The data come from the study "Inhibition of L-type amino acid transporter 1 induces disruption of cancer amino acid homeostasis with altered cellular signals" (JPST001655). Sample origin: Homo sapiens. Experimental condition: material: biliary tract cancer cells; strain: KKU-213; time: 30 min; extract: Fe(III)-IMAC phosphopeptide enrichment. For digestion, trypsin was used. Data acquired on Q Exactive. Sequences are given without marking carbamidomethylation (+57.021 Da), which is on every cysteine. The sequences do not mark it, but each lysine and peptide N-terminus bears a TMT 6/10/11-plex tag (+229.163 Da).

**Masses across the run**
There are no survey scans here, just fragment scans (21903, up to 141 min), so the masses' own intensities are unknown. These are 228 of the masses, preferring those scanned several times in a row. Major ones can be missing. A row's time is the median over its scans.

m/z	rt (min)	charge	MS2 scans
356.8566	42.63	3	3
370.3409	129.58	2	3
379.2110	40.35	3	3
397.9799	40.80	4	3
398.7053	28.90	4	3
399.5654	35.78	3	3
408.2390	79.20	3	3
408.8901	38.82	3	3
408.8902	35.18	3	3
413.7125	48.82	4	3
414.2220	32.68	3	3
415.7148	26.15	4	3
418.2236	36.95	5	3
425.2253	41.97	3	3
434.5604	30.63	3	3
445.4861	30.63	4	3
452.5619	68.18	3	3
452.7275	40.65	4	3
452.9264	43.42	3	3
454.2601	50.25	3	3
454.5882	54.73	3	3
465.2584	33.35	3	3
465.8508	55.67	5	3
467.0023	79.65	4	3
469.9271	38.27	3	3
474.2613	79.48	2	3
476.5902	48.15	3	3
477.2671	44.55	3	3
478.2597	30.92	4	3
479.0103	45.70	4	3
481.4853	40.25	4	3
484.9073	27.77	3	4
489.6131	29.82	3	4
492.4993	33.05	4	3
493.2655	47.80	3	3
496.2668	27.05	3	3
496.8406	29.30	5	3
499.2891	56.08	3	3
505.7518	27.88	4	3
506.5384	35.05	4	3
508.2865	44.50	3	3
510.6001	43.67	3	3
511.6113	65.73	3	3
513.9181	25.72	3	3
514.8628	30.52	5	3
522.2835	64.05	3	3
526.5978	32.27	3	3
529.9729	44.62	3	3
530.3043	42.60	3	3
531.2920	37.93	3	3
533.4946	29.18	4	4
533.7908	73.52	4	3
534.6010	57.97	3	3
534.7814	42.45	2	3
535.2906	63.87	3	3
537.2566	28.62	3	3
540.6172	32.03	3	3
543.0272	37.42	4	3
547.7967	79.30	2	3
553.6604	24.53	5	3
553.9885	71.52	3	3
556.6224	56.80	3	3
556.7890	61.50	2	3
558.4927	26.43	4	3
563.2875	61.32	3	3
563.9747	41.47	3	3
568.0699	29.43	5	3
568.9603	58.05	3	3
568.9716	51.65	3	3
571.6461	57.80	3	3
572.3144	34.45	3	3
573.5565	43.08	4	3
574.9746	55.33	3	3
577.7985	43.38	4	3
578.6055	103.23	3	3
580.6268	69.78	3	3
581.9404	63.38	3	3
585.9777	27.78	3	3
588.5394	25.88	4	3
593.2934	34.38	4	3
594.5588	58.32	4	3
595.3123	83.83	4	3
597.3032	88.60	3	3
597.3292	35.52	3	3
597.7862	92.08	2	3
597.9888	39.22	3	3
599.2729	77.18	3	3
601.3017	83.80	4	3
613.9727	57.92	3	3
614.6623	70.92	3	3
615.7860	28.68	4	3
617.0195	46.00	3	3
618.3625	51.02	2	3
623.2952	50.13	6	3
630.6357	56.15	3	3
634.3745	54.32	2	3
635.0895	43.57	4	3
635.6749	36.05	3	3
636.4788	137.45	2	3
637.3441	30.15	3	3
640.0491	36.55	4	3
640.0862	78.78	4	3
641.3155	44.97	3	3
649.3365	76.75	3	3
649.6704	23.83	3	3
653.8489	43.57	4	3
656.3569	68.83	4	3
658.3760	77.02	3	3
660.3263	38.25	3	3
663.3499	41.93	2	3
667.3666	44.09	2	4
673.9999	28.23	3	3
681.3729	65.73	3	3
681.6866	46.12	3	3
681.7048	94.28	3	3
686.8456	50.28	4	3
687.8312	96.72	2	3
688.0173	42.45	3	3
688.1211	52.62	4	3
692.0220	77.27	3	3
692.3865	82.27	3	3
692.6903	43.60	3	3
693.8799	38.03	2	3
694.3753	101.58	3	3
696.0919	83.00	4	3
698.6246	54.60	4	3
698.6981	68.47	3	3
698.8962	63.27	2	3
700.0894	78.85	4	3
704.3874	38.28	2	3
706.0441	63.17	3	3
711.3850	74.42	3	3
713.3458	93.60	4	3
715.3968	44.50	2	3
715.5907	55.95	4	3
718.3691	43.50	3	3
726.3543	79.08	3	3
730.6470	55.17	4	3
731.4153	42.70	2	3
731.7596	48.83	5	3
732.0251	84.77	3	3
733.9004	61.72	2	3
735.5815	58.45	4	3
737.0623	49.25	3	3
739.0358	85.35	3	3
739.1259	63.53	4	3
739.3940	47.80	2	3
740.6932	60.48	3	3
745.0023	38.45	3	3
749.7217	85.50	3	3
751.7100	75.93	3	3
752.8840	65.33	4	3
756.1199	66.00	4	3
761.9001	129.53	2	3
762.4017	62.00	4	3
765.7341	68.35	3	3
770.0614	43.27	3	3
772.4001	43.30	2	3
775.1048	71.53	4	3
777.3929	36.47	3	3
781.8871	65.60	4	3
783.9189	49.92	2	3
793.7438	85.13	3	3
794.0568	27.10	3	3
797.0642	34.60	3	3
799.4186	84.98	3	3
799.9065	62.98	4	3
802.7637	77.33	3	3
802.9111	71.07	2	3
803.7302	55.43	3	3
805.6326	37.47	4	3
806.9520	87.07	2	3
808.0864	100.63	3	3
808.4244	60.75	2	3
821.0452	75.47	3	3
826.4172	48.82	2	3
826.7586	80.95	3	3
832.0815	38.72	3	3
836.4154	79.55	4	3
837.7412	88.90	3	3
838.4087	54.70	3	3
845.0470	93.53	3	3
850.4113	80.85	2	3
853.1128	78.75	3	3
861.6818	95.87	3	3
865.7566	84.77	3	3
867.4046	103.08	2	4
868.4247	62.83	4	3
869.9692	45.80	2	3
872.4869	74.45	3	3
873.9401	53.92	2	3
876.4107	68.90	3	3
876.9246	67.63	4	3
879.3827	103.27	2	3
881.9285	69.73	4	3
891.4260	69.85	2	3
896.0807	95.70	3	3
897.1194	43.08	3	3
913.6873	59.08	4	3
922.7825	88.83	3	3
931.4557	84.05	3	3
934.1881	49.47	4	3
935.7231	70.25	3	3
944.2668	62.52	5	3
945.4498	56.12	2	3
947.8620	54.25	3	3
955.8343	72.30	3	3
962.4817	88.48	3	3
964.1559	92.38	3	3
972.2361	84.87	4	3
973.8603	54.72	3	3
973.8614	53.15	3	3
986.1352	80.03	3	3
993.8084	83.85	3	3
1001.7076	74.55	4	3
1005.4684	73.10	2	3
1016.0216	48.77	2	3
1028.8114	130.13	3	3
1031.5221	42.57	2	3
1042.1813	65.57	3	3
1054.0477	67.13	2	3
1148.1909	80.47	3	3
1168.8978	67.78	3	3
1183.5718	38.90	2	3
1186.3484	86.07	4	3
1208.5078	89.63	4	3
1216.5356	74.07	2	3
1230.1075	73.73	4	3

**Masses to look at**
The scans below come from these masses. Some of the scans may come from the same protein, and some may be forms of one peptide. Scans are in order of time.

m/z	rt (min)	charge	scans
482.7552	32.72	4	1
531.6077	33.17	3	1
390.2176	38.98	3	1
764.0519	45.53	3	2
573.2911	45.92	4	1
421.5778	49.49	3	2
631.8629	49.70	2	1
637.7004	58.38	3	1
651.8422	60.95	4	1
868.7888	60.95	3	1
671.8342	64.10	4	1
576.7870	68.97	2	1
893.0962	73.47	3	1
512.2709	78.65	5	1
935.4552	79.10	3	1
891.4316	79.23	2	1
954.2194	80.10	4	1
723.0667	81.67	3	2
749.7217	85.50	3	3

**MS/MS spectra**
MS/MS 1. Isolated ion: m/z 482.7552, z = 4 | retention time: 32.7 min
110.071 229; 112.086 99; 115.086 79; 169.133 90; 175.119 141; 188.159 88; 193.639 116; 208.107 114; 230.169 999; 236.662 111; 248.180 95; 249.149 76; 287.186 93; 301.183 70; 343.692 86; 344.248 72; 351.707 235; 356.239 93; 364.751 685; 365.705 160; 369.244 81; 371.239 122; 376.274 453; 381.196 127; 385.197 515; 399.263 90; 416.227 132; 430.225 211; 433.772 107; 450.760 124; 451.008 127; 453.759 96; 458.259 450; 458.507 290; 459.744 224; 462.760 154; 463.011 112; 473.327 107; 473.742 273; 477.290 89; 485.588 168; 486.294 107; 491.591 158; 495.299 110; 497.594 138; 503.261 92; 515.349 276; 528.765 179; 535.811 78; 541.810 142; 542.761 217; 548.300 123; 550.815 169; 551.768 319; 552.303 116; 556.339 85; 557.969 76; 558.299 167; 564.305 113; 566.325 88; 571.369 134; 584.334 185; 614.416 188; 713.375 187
Identified fragments: {"immonium R-NH3": 112.09, "b1^2": 193.64, "whole tag": 230.17, "b3^2": 301.18, "y4-NH3^2": 356.24, "y4^2": 364.75, "b4^2": 365.71, "y1": 376.27, "y5-H3PO4^2": 399.26, "b5^2": 430.23, "precursor-H3PO4^4": 458.26, "precursor-H3PO4^4 iso1": 458.51, "b6^2": 473.74, "y7-H3PO4^2": 486.29, "y2-NH3": 515.35, "y8-H3PO4^2": 550.82, "b8-H3PO4^2": 551.77, "b3-NH3": 584.33, "y3-NH3": 614.42, "b4-NH3": 713.38}
Best candidate: RNTEESSS(ph)PVRK (fairly high, 95%)
From: Zinc finger CCCH domain-containing protein 13 (ZC3H13, Q5T200)

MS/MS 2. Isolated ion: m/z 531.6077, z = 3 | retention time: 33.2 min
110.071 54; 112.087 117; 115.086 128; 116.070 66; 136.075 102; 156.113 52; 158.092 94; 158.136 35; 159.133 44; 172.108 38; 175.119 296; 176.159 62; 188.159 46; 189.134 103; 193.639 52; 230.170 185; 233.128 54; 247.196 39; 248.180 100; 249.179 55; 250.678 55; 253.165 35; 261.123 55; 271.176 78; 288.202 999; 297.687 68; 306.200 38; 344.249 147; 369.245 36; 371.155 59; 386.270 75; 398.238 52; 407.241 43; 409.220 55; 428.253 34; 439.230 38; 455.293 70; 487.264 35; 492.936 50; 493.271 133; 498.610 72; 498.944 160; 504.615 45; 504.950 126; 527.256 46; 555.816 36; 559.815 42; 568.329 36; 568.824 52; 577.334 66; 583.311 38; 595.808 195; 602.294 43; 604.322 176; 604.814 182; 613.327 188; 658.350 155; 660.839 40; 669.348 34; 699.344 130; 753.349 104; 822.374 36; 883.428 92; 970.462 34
Identified fragments: {"immonium R-NH3": 112.09, "y1-NH3": 158.09, "y1": 175.12, "b1^2": 193.64, "whole tag": 230.17, "y2-NH3": 271.18, "y2": 288.20, "internal PTGD": 371.16, "b1": 386.27, "b2-H3PO4": 455.29, "precursor-H3PO4^3": 498.94, "b9-H3PO4^2": 604.32, "y6": 658.35}
Best candidate: RS(ph)PERPTGDLR (high, 98%)
From: Zinc finger CCCH domain-containing protein 13 (ZC3H13, Q5T200)

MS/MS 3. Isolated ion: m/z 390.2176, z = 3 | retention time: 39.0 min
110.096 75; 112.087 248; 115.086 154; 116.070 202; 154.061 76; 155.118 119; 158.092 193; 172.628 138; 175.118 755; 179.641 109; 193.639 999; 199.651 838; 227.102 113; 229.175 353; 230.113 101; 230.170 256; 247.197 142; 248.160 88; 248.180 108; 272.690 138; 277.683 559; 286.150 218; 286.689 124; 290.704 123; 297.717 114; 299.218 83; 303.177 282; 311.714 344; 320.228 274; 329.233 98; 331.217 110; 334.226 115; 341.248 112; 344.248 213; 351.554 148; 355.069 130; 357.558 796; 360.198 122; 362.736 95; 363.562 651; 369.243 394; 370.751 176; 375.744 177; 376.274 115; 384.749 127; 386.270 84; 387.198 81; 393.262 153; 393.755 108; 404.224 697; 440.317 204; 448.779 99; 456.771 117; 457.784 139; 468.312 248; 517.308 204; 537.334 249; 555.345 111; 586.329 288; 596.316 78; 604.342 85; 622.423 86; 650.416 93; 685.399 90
Identified fragments: {"immonium R-NH3": 112.09, "y1-NH3": 158.09, "y1": 175.12, "b1^2": 193.64, "internal TQ": 230.11, "whole tag": 230.17, "b3-H3PO4^2": 277.68, "y2-NH3": 286.15, "y2": 303.18, "b4-H3PO4^2": 334.23, "precursor-H3PO4^3": 357.56, "b5-H3PO4^2": 384.75, "b1": 386.27, "y3-NH3": 387.20, "y3": 404.22, "b6-H3PO4^2": 448.78, "b2-NH3": 468.31, "y4": 517.31, "y5-H3PO4": 586.33, "y6-H3PO4": 685.40}
Best candidate: RVS(ph)LTQR (high, 99%)
From: Protein phosphatase 1 regulatory subunit 16A (PPP1R16A, Q96I34)

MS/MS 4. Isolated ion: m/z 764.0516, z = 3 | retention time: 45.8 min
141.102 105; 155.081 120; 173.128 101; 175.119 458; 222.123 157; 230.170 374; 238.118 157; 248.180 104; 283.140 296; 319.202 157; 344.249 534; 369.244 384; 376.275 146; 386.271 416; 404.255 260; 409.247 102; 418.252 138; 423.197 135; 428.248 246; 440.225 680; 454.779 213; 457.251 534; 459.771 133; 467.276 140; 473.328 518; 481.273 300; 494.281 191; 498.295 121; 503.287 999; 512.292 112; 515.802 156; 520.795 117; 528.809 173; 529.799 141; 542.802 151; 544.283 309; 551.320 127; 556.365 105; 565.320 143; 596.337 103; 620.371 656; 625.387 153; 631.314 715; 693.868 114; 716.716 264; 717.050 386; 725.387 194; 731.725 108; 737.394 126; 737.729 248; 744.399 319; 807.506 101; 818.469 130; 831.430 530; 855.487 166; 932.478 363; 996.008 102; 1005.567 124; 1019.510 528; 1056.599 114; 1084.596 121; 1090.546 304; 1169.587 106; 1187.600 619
Identified fragments: {"internal PG": 155.08, "y1": 175.12, "whole tag": 230.17, "internal PGQ": 283.14, "b4^2": 319.20, "b1": 386.27, "b6-H2O^2": 409.25, "b6^2": 418.25, "y4-NH3": 440.23, "y4": 457.25, "b7-H3PO4^2": 459.77, "b8-H3PO4^2": 503.29, "y5": 544.28, "b4-NH3": 620.37, "y6": 631.31, "y7": 744.40, "b6-NH3": 818.47, "y8": 831.43, "y9": 932.48, "b8-H3PO4": 1005.57, "y10": 1019.51, "y11": 1090.55, "y12-H2O": 1169.59, "y12": 1187.60}
Best candidate: RPPGPTT(ph)SPASTSLSSPGQR (medium, 65%); else RPPGPTTS(ph)PASTSLSSPGQR (very low, 25%); else RPPGPT(ph)TSPASTSLSSPGQR (very low, 5%)
The peaks do not settle the modification site.
From: 1-phosphatidylinositol 4,5-bisphosphate phosphodiesterase beta-3 (PLCB3, Q01970)

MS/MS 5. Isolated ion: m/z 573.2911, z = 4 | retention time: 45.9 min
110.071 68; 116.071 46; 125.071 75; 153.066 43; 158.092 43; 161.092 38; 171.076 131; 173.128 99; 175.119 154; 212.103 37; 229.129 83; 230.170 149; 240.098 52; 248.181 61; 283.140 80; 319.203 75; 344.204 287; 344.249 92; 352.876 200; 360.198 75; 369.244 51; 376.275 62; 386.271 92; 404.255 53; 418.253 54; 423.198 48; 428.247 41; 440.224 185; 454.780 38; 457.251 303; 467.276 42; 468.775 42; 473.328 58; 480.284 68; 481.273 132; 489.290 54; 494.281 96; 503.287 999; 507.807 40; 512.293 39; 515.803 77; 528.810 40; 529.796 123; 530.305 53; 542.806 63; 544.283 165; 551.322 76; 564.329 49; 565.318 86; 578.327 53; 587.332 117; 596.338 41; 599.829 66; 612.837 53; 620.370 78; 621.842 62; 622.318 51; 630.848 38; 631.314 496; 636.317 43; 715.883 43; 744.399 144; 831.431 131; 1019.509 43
Identified fragments: {"y1-NH3": 158.09, "y1": 175.12, "y4^2": 229.13, "whole tag": 230.17, "internal PGQ": 283.14, "b4^2": 319.20, "y3": 360.20, "b1": 386.27, "b6^2": 418.25, "y4-NH3": 440.22, "y4": 457.25, "b7^2": 468.78, "b8-H3PO4^2": 503.29, "y5": 544.28, "b10-H3PO4^2": 587.33, "b4-NH3": 620.37, "b11-H3PO4^2": 630.85, "y6": 631.31, "b10^2": 636.32, "y7": 744.40, "y8": 831.43, "y10": 1019.51}
Best candidate: RPPGPTTS(ph)PASTSLSSPGQR (fairly high, 95%)
From: 1-phosphatidylinositol 4,5-bisphosphate phosphodiesterase beta-3 (PLCB3, Q01970)

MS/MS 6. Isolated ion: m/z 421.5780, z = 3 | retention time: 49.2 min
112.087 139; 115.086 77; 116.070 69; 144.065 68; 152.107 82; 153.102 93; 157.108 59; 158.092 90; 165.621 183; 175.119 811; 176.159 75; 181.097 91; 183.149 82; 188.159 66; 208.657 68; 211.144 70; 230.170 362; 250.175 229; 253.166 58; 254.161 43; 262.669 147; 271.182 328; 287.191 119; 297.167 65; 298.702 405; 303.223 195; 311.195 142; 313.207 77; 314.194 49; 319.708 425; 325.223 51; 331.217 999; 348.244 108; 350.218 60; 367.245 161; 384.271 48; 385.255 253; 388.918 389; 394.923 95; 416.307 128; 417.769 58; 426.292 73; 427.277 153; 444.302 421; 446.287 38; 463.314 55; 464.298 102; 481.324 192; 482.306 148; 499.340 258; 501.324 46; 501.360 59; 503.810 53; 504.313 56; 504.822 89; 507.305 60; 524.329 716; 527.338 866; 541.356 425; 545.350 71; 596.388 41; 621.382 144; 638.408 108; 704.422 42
Identified fragments: {"immonium R-NH3": 112.09, "y1-H2O": 157.11, "y1-NH3": 158.09, "y1": 175.12, "internal PL-CO": 183.15, "internal PL": 211.14, "whole tag": 230.17, "y4-NH3^2": 262.67, "y4^2": 271.18, "y5-NH3^2": 311.20, "y2-H2O": 313.21, "y2-NH3": 314.19, "y5^2": 319.71, "y2": 331.22, "internal PLR": 367.25, "precursor-H3PO4^3": 388.92, "y7-H2O^2": 417.77, "b2-H3PO4": 426.29, "y3-NH3": 427.28, "y3": 444.30, "internal PPLR": 464.30, "y4-NH3": 524.33, "b3-H3PO4": 527.34, "y4": 541.36, "y5-NH3": 621.38, "y5": 638.41}
Best candidate: T(ph)LTPPLRR (fairly high, 85%); else TLT(ph)PPLRR (very low, 15%)
The peaks do not settle the modification site.
From: Zinc finger CCCH domain-containing protein 13 (ZC3H13, Q5T200)

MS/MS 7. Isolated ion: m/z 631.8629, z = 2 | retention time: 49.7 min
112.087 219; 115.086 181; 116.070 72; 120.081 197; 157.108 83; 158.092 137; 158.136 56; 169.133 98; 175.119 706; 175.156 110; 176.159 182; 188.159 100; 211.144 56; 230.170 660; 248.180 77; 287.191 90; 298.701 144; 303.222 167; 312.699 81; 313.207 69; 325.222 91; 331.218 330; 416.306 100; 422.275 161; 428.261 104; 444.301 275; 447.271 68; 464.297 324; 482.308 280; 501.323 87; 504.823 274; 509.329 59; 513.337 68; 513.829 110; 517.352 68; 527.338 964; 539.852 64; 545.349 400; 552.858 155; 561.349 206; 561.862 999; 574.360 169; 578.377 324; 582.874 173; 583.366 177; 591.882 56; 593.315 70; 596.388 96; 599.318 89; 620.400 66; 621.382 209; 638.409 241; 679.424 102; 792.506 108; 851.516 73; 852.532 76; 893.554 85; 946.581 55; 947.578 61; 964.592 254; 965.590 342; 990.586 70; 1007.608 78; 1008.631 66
Identified fragments: {"immonium R-NH3": 112.09, "y1-H2O": 157.11, "y1-NH3": 158.09, "y1": 175.12, "whole tag": 230.17, "a1": 303.22, "y2-H2O": 313.21, "b1": 331.22, "a2": 416.31, "b2": 444.30, "internal PPLR": 464.30, "b3-H3PO4": 527.34, "precursor-H3PO4^2": 582.87, "y5-NH3": 621.38, "y5": 638.41}
Best candidate: TLT(ph)PPLRR (low, 60%); else T(ph)LTPPLRR (very low, 35%)
The peaks do not settle the modification site.
From: Zinc finger CCCH domain-containing protein 13 (ZC3H13, Q5T200)

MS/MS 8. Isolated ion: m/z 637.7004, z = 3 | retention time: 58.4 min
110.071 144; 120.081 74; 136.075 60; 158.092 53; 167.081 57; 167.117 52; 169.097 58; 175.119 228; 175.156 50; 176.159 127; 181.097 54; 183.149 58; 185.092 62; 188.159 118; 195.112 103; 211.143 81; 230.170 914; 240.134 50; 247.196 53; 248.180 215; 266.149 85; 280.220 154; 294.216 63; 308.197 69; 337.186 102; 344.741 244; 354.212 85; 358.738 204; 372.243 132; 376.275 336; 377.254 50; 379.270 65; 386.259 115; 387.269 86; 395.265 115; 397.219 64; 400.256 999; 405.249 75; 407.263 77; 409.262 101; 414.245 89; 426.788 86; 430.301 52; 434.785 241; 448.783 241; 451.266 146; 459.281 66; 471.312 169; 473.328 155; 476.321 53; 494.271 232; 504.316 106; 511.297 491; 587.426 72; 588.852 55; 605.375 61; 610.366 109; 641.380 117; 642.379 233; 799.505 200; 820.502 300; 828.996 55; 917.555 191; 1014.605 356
Identified fragments: {"y1-NH3": 158.09, "internal PP-CO": 167.12, "internal PA": 169.10, "y1": 175.12, "internal PL-CO": 183.15, "internal PP": 195.11, "internal PL": 211.14, "whole tag": 230.17, "internal PAA": 240.13, "internal PPA": 266.15, "b1^2": 294.22, "internal PPL": 308.20, "internal PPAA": 337.19, "b2^2": 358.74, "y4-NH3": 397.22, "b3-H3PO4^2": 400.26, "internal PPPL": 405.25, "internal PPLV": 407.26, "y4": 414.25, "b4-H3PO4^2": 448.78, "y9^2": 459.28, "y5-NH3": 494.27, "internal PPPLV": 504.32, "y5": 511.30, "b1": 587.43, "y6": 610.37, "b3-H3PO4": 799.51, "y8": 820.50, "y9": 917.56, "y10": 1014.61}
Best candidate: KET(ph)PPPLVPPAAR (high, 99%)
From: Methylosome protein WDR77 (WDR77, Q9BQA1)

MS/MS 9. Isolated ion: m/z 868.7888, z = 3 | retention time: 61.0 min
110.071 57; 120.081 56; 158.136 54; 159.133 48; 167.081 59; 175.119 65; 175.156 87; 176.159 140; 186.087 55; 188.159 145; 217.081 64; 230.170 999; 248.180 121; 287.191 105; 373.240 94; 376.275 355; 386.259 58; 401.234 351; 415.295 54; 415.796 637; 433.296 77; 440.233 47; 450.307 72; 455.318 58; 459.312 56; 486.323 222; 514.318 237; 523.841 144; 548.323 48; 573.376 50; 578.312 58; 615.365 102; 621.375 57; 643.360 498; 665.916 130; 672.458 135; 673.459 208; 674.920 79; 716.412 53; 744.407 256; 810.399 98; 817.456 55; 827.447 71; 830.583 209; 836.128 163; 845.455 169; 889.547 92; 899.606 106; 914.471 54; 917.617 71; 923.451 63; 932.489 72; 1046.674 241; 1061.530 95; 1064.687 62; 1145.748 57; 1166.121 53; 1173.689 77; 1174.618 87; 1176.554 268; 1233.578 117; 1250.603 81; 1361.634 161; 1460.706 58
Identified fragments: {"immonium F": 120.08, "internal GQ": 186.09, "internal SE": 217.08, "whole tag": 230.17, "b1": 287.19, "a2": 373.24, "y1": 376.28, "b2": 401.23, "y3^2": 415.80, "y4-H3PO4^2": 450.31, "internal PK": 455.32, "a3": 486.32, "b3": 514.32, "y5-H3PO4^2": 523.84, "y6-H3PO4^2": 573.38, "a4": 615.37, "b4": 643.36, "y8-H3PO4^2": 665.92, "a5": 716.41, "b5": 744.41, "a6": 817.46, "b6-H2O": 827.45, "y3": 830.58, "precursor-H3PO4^3": 836.13, "b6": 845.46, "y4-H3PO4": 899.61, "b7-H2O": 914.47, "b7": 932.49, "y5-H3PO4": 1046.67, "b8": 1061.53, "y6-H3PO4": 1145.75, "b9": 1176.55, "b10": 1233.58, "b11": 1361.63, "b12": 1460.71}
Best candidate: GNIETTSEDGQVFS(ph)PKK (high, 99%)
From: Zinc finger CCCH domain-containing protein 13 (ZC3H13, Q5T200)

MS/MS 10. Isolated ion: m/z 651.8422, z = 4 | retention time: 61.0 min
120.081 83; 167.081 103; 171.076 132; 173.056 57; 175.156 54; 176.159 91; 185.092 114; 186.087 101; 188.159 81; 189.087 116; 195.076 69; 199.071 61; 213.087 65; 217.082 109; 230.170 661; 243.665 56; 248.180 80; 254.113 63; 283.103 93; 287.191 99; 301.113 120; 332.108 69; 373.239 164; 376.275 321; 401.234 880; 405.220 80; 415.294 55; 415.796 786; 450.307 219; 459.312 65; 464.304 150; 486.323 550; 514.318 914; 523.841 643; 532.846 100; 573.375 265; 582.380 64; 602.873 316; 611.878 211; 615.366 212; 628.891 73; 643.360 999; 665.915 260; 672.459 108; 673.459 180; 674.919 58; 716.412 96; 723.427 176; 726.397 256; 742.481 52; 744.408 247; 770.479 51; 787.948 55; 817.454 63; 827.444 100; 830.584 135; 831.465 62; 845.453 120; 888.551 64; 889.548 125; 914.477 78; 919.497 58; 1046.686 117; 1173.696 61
The same neutral mass as scan 9, at another charge and at about the same time. The peaks in common include that scan's b2, b3, b4, b5, b6, y1, y3 and y3^2.
Identified fragments: {"immonium F": 120.08, "internal TS-H2O": 171.08, "internal DG": 173.06, "internal GQ": 186.09, "internal TS": 189.09, "internal SE-H2O": 199.07, "internal SE": 217.08, "whole tag": 230.17, "b1": 287.19, "internal DGQ": 301.11, "internal SED": 332.11, "a2": 373.24, "y1": 376.28, "b2": 401.23, "y3^2": 415.80, "y4-H3PO4^2": 450.31, "a3": 486.32, "b3": 514.32, "y5-H3PO4^2": 523.84, "y6-H3PO4^2": 573.38, "a4": 615.37, "b4": 643.36, "y8-H3PO4^2": 665.92, "a5": 716.41, "y9-H3PO4^2": 723.43, "b5-H2O": 726.40, "b5": 744.41, "y10-H3PO4^2": 787.95, "b6-H2O": 827.44, "y3": 830.58, "y11-H3PO4^2": 831.47, "b6": 845.45, "b7-H2O": 914.48}
Best candidate: GNIETTSEDGQVFS(ph)PKK (high, 99%)
From: Zinc finger CCCH domain-containing protein 13 (ZC3H13, Q5T200)

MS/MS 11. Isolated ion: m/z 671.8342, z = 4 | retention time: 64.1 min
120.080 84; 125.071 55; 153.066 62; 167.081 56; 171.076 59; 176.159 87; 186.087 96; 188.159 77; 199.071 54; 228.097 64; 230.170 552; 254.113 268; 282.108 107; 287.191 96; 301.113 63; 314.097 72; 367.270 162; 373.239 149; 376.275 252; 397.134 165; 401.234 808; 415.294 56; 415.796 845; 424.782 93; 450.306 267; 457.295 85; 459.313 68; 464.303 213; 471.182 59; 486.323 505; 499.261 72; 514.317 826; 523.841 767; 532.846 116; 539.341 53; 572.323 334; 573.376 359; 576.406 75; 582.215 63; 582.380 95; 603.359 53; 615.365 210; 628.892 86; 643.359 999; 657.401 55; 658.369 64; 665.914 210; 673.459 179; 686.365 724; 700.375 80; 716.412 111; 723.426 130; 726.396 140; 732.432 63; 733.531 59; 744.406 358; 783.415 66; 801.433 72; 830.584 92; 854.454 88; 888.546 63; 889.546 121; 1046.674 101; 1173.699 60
Compared with scan 9, the neutral mass is about 79.96 Da heavier. The peaks in common include scan 9's b1, b2, b3, b4, b5, y1, y3 and y3^2.
Identified fragments: {"immonium F": 120.08, "internal GQ": 186.09, "whole tag": 230.17, "b1": 287.19, "internal DGQ": 301.11, "y2^2": 367.27, "a2": 373.24, "y1": 376.28, "b2": 401.23, "y3^2": 415.80, "y4-H3PO4^2": 450.31, "a3": 486.32, "b3": 514.32, "y5-H3PO4^2": 523.84, "y6-H3PO4^2": 573.38, "a4": 615.37, "b4": 643.36, "y8-H3PO4^2": 665.91, "a5": 716.41, "y9-H3PO4^2": 723.43, "b5-H2O": 726.40, "y2": 733.53, "b5": 744.41, "y3": 830.58, "y5-H3PO4": 1046.67}
Best candidate: GNIETTS(ph)EDGQVFS(ph)PKK (medium, 80%); else GNIETT(ph)SEDGQVFS(ph)PKK (very low, 20%)
The peaks do not settle the modification site.
From: Zinc finger CCCH domain-containing protein 13 (ZC3H13, Q5T200)

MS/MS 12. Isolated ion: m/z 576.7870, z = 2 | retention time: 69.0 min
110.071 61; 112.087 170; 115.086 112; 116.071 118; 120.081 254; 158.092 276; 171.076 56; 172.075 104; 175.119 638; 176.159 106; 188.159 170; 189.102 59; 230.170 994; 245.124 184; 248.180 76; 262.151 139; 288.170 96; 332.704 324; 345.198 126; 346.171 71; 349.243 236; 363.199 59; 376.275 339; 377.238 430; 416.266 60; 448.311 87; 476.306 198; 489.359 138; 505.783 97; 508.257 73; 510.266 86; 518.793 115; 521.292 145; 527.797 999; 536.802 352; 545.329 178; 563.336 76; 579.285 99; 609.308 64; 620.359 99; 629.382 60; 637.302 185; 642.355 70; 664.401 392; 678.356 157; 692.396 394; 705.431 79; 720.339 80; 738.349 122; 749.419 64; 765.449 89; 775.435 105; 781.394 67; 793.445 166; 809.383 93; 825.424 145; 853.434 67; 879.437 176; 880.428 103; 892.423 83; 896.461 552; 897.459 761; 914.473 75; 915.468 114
Identified fragments: {"immonium R-NH3": 112.09, "immonium F": 120.08, "y1-NH3": 158.09, "y1": 175.12, "whole tag": 230.17, "y2-NH3": 245.12, "y2": 262.15, "y3-NH3": 346.17, "a1": 349.24, "y3": 363.20, "b1": 377.24, "a2": 448.31, "b2": 476.31, "y4": 510.27, "precursor-H3PO4^2": 527.80, "b3-H3PO4": 545.33, "y5-H3PO4": 579.29, "y6-H3PO4": 678.36, "b4-H3PO4": 692.40, "b5-H3PO4": 793.45}
Best candidate: FVS(ph)FTSR (high, 98%)
From: Ephexin-1 (NGEF, Q8N5V2)

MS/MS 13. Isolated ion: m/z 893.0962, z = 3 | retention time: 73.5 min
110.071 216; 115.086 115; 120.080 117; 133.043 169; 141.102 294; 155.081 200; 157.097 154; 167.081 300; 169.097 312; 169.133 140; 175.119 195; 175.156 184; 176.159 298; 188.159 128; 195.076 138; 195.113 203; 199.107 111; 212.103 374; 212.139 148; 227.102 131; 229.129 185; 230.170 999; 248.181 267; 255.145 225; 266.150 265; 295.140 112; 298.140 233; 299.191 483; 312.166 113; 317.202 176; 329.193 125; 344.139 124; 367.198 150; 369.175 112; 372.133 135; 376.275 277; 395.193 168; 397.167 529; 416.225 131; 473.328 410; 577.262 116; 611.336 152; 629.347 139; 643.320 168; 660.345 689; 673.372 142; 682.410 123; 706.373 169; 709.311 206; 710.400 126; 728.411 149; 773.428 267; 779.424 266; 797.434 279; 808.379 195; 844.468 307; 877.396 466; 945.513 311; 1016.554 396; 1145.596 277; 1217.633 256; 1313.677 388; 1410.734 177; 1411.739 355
Identified fragments: {"immonium F": 120.08, "immonium C(cam)": 133.04, "y1": 175.12, "whole tag": 230.17, "y2-NH3": 255.15, "internal PPA": 266.15, "internal PAE": 298.14, "y3-NH3": 312.17, "y3": 329.19, "a1": 369.18, "internal PNC": 372.13, "internal PPAE": 395.19, "b1": 397.17, "y4": 416.23, "b3-H2O": 577.26, "b4-H3PO4": 611.34, "y6-NH3": 643.32, "y6": 660.35, "b4": 709.31, "b5-H3PO4": 710.40, "y7": 773.43, "b6-H3PO4": 797.43, "b5": 808.38, "y8": 844.47, "b6-H2O": 877.40, "y9": 945.51, "y10": 1016.55, "y11": 1145.60, "y13": 1313.68, "y14": 1410.73, "y14 iso1": 1411.74}
Best candidate: S(ph)PTNVSPNCPPAEATALPFSGPR with an M+1 precursor (fairly high, 95%)
From: Centrosomal protein of 68 kDa (CEP68, Q76N32)

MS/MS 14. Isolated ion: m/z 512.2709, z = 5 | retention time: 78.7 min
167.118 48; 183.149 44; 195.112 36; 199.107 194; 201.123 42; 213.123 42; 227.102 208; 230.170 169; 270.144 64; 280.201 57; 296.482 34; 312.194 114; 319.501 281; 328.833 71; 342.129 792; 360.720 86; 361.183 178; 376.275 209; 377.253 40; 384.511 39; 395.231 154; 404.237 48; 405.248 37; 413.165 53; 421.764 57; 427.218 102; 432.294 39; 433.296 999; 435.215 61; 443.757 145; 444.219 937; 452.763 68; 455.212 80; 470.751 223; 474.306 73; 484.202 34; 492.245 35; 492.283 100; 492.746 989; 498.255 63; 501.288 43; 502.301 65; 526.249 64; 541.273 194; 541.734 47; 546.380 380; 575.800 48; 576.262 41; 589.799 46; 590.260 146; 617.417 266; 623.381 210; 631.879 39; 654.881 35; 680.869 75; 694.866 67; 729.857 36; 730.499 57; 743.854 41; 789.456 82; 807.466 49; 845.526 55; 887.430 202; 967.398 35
Identified fragments: {"internal PP-CO": 167.12, "internal PP": 195.11, "internal PE-CO": 199.11, "internal PE": 227.10, "whole tag": 230.17, "b4-H3PO4^2": 312.19, "internal PED": 342.13, "b5-H3PO4^2": 360.72, "b4^2": 361.18, "y1": 376.28, "internal PPPI": 405.25, "y2": 433.30, "b6-H3PO4^2": 444.22, "internal IPED": 455.21, "b6-H2O^2": 484.20, "b7-H3PO4^2": 492.75, "internal PPPPI": 502.30, "internal PEDIA": 526.25, "b8-H3PO4^2": 541.27, "b7^2": 541.73, "y3": 546.38, "b9-H3PO4^2": 589.80, "b8^2": 590.26, "y4": 617.42, "b4-H3PO4": 623.38, "b11-H3PO4^2": 694.87, "y5": 730.50, "b11^2": 743.85, "y6": 845.53, "b6-H3PO4": 887.43, "b6-H2O": 967.40}
Best candidate: GPRT(ph)PS(ph)PPPPIPEDIALGK (high, 99%)
From: Zinc finger CCCH domain-containing protein 13 (ZC3H13, Q5T200)

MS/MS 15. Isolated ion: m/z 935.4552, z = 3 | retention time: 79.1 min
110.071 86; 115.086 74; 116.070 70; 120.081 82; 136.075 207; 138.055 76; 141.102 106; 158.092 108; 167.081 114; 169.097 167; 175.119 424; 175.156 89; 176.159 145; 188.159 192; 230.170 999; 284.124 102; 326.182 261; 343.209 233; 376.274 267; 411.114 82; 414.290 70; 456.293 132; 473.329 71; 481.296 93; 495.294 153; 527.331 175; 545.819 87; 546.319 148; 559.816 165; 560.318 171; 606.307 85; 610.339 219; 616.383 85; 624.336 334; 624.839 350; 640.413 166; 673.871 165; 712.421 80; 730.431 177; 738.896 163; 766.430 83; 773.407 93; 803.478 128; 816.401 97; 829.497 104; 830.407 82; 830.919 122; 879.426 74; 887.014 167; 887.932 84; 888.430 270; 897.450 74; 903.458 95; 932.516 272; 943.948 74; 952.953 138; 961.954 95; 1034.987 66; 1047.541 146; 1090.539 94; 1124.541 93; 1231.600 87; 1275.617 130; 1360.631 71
Identified fragments: {"immonium Y": 136.08, "y1-NH3": 158.09, "y1": 175.12, "whole tag": 230.17, "y3-NH3": 326.18, "y3": 343.21, "y4": 456.29, "b4^2": 495.29, "y5": 527.33, "b5^2": 559.82, "b5^2 iso1": 560.32, "b6^2": 624.34, "b6^2 iso1": 624.84, "y6": 640.41, "b7^2": 673.87, "y7": 803.48, "b11-H3PO4^2": 887.93, "y8": 932.52, "y9": 1047.54, "y11-H3PO4": 1231.60, "y12-H3PO4": 1360.63}
Best candidate: WKSEEEVES(ph)DDEYLALPAR (high, 99%)
From: Centrosomal protein of 68 kDa (CEP68, Q76N32)

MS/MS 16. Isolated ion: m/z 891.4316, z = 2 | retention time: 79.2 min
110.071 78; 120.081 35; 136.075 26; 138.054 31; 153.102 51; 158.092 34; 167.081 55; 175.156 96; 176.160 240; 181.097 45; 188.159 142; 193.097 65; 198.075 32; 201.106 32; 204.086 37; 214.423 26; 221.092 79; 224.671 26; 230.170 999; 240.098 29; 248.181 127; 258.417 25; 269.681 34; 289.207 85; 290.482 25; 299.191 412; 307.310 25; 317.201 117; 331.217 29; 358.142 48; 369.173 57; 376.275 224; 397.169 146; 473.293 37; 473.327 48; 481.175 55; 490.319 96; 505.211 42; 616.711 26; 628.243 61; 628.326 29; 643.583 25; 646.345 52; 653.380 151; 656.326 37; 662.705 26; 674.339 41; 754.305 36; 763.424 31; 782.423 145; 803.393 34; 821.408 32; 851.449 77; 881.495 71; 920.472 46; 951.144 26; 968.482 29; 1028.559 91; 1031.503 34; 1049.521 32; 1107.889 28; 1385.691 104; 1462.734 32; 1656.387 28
Identified fragments: {"immonium F": 120.08, "immonium Y": 136.08, "whole tag": 230.17, "internal PME": 358.14, "a1": 369.17, "y1": 376.28, "b1": 397.17, "y2-NH3": 473.29, "y2": 490.32, "internal PMEF": 505.21, "y3": 653.38, "b4-H3PO4": 656.33, "b4": 754.31, "y4": 782.42, "b5-H3PO4": 803.39, "y5": 881.50, "y6": 1028.56, "b7-H3PO4": 1031.50, "y9": 1385.69}
Best candidate: S(ph)PMEFVEYNK (high, 99%)
From: 1-phosphatidylinositol 4,5-bisphosphate phosphodiesterase beta-3 (PLCB3, Q01970)

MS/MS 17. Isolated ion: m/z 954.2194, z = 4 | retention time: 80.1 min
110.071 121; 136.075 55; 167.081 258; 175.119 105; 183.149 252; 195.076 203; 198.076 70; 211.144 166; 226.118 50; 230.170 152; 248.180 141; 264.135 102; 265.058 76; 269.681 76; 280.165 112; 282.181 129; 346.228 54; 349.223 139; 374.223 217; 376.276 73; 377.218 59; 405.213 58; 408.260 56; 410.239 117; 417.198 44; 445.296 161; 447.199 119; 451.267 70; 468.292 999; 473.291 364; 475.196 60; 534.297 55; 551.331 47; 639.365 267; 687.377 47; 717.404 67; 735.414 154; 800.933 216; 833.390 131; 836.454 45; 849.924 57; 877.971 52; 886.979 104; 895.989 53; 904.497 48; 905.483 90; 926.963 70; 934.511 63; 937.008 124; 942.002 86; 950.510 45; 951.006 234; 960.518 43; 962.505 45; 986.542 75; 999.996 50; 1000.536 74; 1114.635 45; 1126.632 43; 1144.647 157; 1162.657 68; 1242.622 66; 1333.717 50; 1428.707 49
Identified fragments: {"y1": 175.12, "internal PL-CO": 183.15, "internal PL": 211.14, "internal PQ": 226.12, "whole tag": 230.17, "internal PS(ph)": 265.06, "internal PLA": 282.18, "a2": 346.23, "b2": 374.22, "internal PQAL": 410.24, "y7^2": 417.20, "a3": 445.30, "y4-NH3": 451.27, "y4": 468.29, "b3": 473.29, "internal PS(ph)PL": 475.20, "y5-H3PO4": 551.33, "b5-H3PO4": 639.37, "y7-H3PO4": 735.41, "b14-H3PO4^2": 800.93, "y7": 833.39, "b15-H3PO4^2": 836.45, "b14^2": 849.92, "b16-H3PO4^2": 886.98, "b16-H2O^2": 926.96, "y9-H3PO4": 934.51, "b17-H3PO4^2": 951.01, "b17^2": 1000.00, "b18-H3PO4^2": 1000.54, "y11-H3PO4": 1144.65, "y11": 1242.62}
Best candidate: GSVPS(ph)PSPRPQALDATQVPS(ph)PLPLAQPST(ph)PPVR (medium, 75%); else GSVPSPS(ph)PRPQALDATQVPS(ph)PLPLAQPST(ph)PPVR (very low, 10%); else other (very low, 15%)
The peaks do not settle the modification site.
From: Mediator of RNA polymerase II transcription subunit 26 (MED26, O95402)

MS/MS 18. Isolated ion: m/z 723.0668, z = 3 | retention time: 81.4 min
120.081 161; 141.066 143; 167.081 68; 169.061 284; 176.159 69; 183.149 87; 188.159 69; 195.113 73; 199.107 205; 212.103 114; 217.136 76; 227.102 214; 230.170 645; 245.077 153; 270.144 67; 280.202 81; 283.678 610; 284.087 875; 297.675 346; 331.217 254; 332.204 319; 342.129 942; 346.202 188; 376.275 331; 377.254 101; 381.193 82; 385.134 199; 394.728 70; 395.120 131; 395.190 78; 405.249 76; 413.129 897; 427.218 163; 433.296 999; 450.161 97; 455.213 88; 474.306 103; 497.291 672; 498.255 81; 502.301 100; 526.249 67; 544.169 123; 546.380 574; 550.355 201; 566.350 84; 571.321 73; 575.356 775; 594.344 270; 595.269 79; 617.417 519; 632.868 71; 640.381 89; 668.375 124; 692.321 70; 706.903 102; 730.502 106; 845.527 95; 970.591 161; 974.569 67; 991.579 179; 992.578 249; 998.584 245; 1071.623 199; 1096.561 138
Against scan 14, this peptide measures about 390.14 Da lighter. Recurring here: that scan's y1, y2, y3, y4, y5 and y6.
Identified fragments: {"whole tag": 230.17, "b1": 331.22, "internal PED": 342.13, "y1": 376.28, "internal PPPI": 405.25, "y2": 433.30, "internal IPED": 455.21, "b3-H3PO4": 497.29, "internal PPPPI": 502.30, "internal PEDIA": 526.25, "y3": 546.38, "b4-H3PO4": 594.34, "b3": 595.27, "y4": 617.42, "y10-NH3^2": 632.87, "b4": 692.32, "y5": 730.50, "y6": 845.53, "y7": 974.57, "b8-H3PO4": 998.58, "y8": 1071.62, "b8": 1096.56}
Best candidate: TPS(ph)PPPPIPEDIALGK (high, 98%)
From: Zinc finger CCCH domain-containing protein 13 (ZC3H13, Q5T200)

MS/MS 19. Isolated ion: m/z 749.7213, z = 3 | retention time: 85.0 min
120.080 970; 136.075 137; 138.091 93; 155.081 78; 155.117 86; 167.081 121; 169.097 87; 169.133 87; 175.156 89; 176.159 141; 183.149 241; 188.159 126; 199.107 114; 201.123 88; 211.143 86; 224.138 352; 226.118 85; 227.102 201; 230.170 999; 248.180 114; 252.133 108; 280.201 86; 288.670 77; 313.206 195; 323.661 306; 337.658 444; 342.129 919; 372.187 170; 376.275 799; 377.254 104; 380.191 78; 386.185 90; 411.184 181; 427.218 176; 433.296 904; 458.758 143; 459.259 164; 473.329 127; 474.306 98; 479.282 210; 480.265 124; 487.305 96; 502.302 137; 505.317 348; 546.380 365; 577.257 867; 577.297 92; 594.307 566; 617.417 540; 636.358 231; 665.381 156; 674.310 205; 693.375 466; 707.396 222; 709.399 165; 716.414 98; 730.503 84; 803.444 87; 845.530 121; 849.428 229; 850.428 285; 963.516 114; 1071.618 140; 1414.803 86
Compared with scan 18, the neutral mass is about 79.96 Da heavier. The peaks in common include that scan's y1, y2, y3, y4, y5, y6 and y8. Shifted by that mass: scan 18's b1 to 411.18.
Identified fragments: {"whole tag": 230.17, "internal PED": 342.13, "y1": 376.28, "b1": 411.18, "y2": 433.30, "internal PPPPI": 502.30, "y3": 546.38, "b3-H3PO4": 577.26, "y4": 617.42, "b4-H3PO4": 674.31, "y5": 730.50, "y6": 845.53, "y8": 1071.62}
Best candidate: T(ph)PS(ph)PPPPIPEDIALGK (high, 99%)
From: Zinc finger CCCH domain-containing protein 13 (ZC3H13, Q5T200)

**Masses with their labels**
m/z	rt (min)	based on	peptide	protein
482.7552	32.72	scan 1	RNTEESSS(ph)PVRK	ZC3H13
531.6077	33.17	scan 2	RS(ph)PERPTGDLR	ZC3H13
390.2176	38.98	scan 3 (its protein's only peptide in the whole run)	RVS(ph)LTQR	PPP1R16A (rests on one peptide)
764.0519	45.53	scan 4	RPPGPTT(ph)SPASTSLSSPGQR (site uncertain)	PLCB3
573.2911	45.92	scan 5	RPPGPTTS(ph)PASTSLSSPGQR	PLCB3
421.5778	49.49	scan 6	T(ph)LTPPLRR (site uncertain)	ZC3H13
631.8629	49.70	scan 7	TLT(ph)PPLRR (site uncertain)	ZC3H13
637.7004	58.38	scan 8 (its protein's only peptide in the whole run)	KET(ph)PPPLVPPAAR	WDR77 (rests on one peptide)
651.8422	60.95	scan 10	GNIETTSEDGQVFS(ph)PKK	ZC3H13
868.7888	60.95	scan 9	GNIETTSEDGQVFS(ph)PKK	ZC3H13
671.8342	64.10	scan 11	GNIETTS(ph)EDGQVFS(ph)PKK (site uncertain)	ZC3H13
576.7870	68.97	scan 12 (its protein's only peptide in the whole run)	FVS(ph)FTSR	NGEF (rests on one peptide)
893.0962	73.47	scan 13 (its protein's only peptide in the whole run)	S(ph)PTNVSPNCPPAEATALPFSGPR with an M+1 precursor	CEP68 (rests on one peptide)
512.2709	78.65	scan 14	GPRT(ph)PS(ph)PPPPIPEDIALGK	ZC3H13
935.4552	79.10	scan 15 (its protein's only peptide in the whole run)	WKSEEEVES(ph)DDEYLALPAR	CEP68 (rests on one peptide)
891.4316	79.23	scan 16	S(ph)PMEFVEYNK	PLCB3
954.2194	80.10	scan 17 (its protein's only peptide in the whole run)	GSVPS(ph)PSPRPQALDATQVPS(ph)PLPLAQPST(ph)PPVR (site uncertain)	MED26 (rests on one peptide)
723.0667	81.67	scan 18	TPS(ph)PPPPIPEDIALGK	ZC3H13
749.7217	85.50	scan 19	T(ph)PS(ph)PPPPIPEDIALGK	ZC3H13

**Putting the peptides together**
- Scans 1, 2, 6, 7, 9, 10, 11, 14, 18 and 19: 6 peptides of Zinc finger CCCH domain-containing protein 13 (ZC3H13, Q5T200). These scans cover residues 76-86, 103-114, 260-278, 362-369 and 980-996 of its 1668 residues.
- Scans 4, 5 and 16: 2 peptides of 1-phosphatidylinositol 4,5-bisphosphate phosphodiesterase beta-3 (PLCB3, Q01970). These scans cover residues 632-641 and 919-938 of its 1234 residues.
- Scans 13 and 15: 2 peptides of Centrosomal protein of 68 kDa (CEP68, Q76N32). These scans cover residues 349-371 and 470-488 of its 757 residues.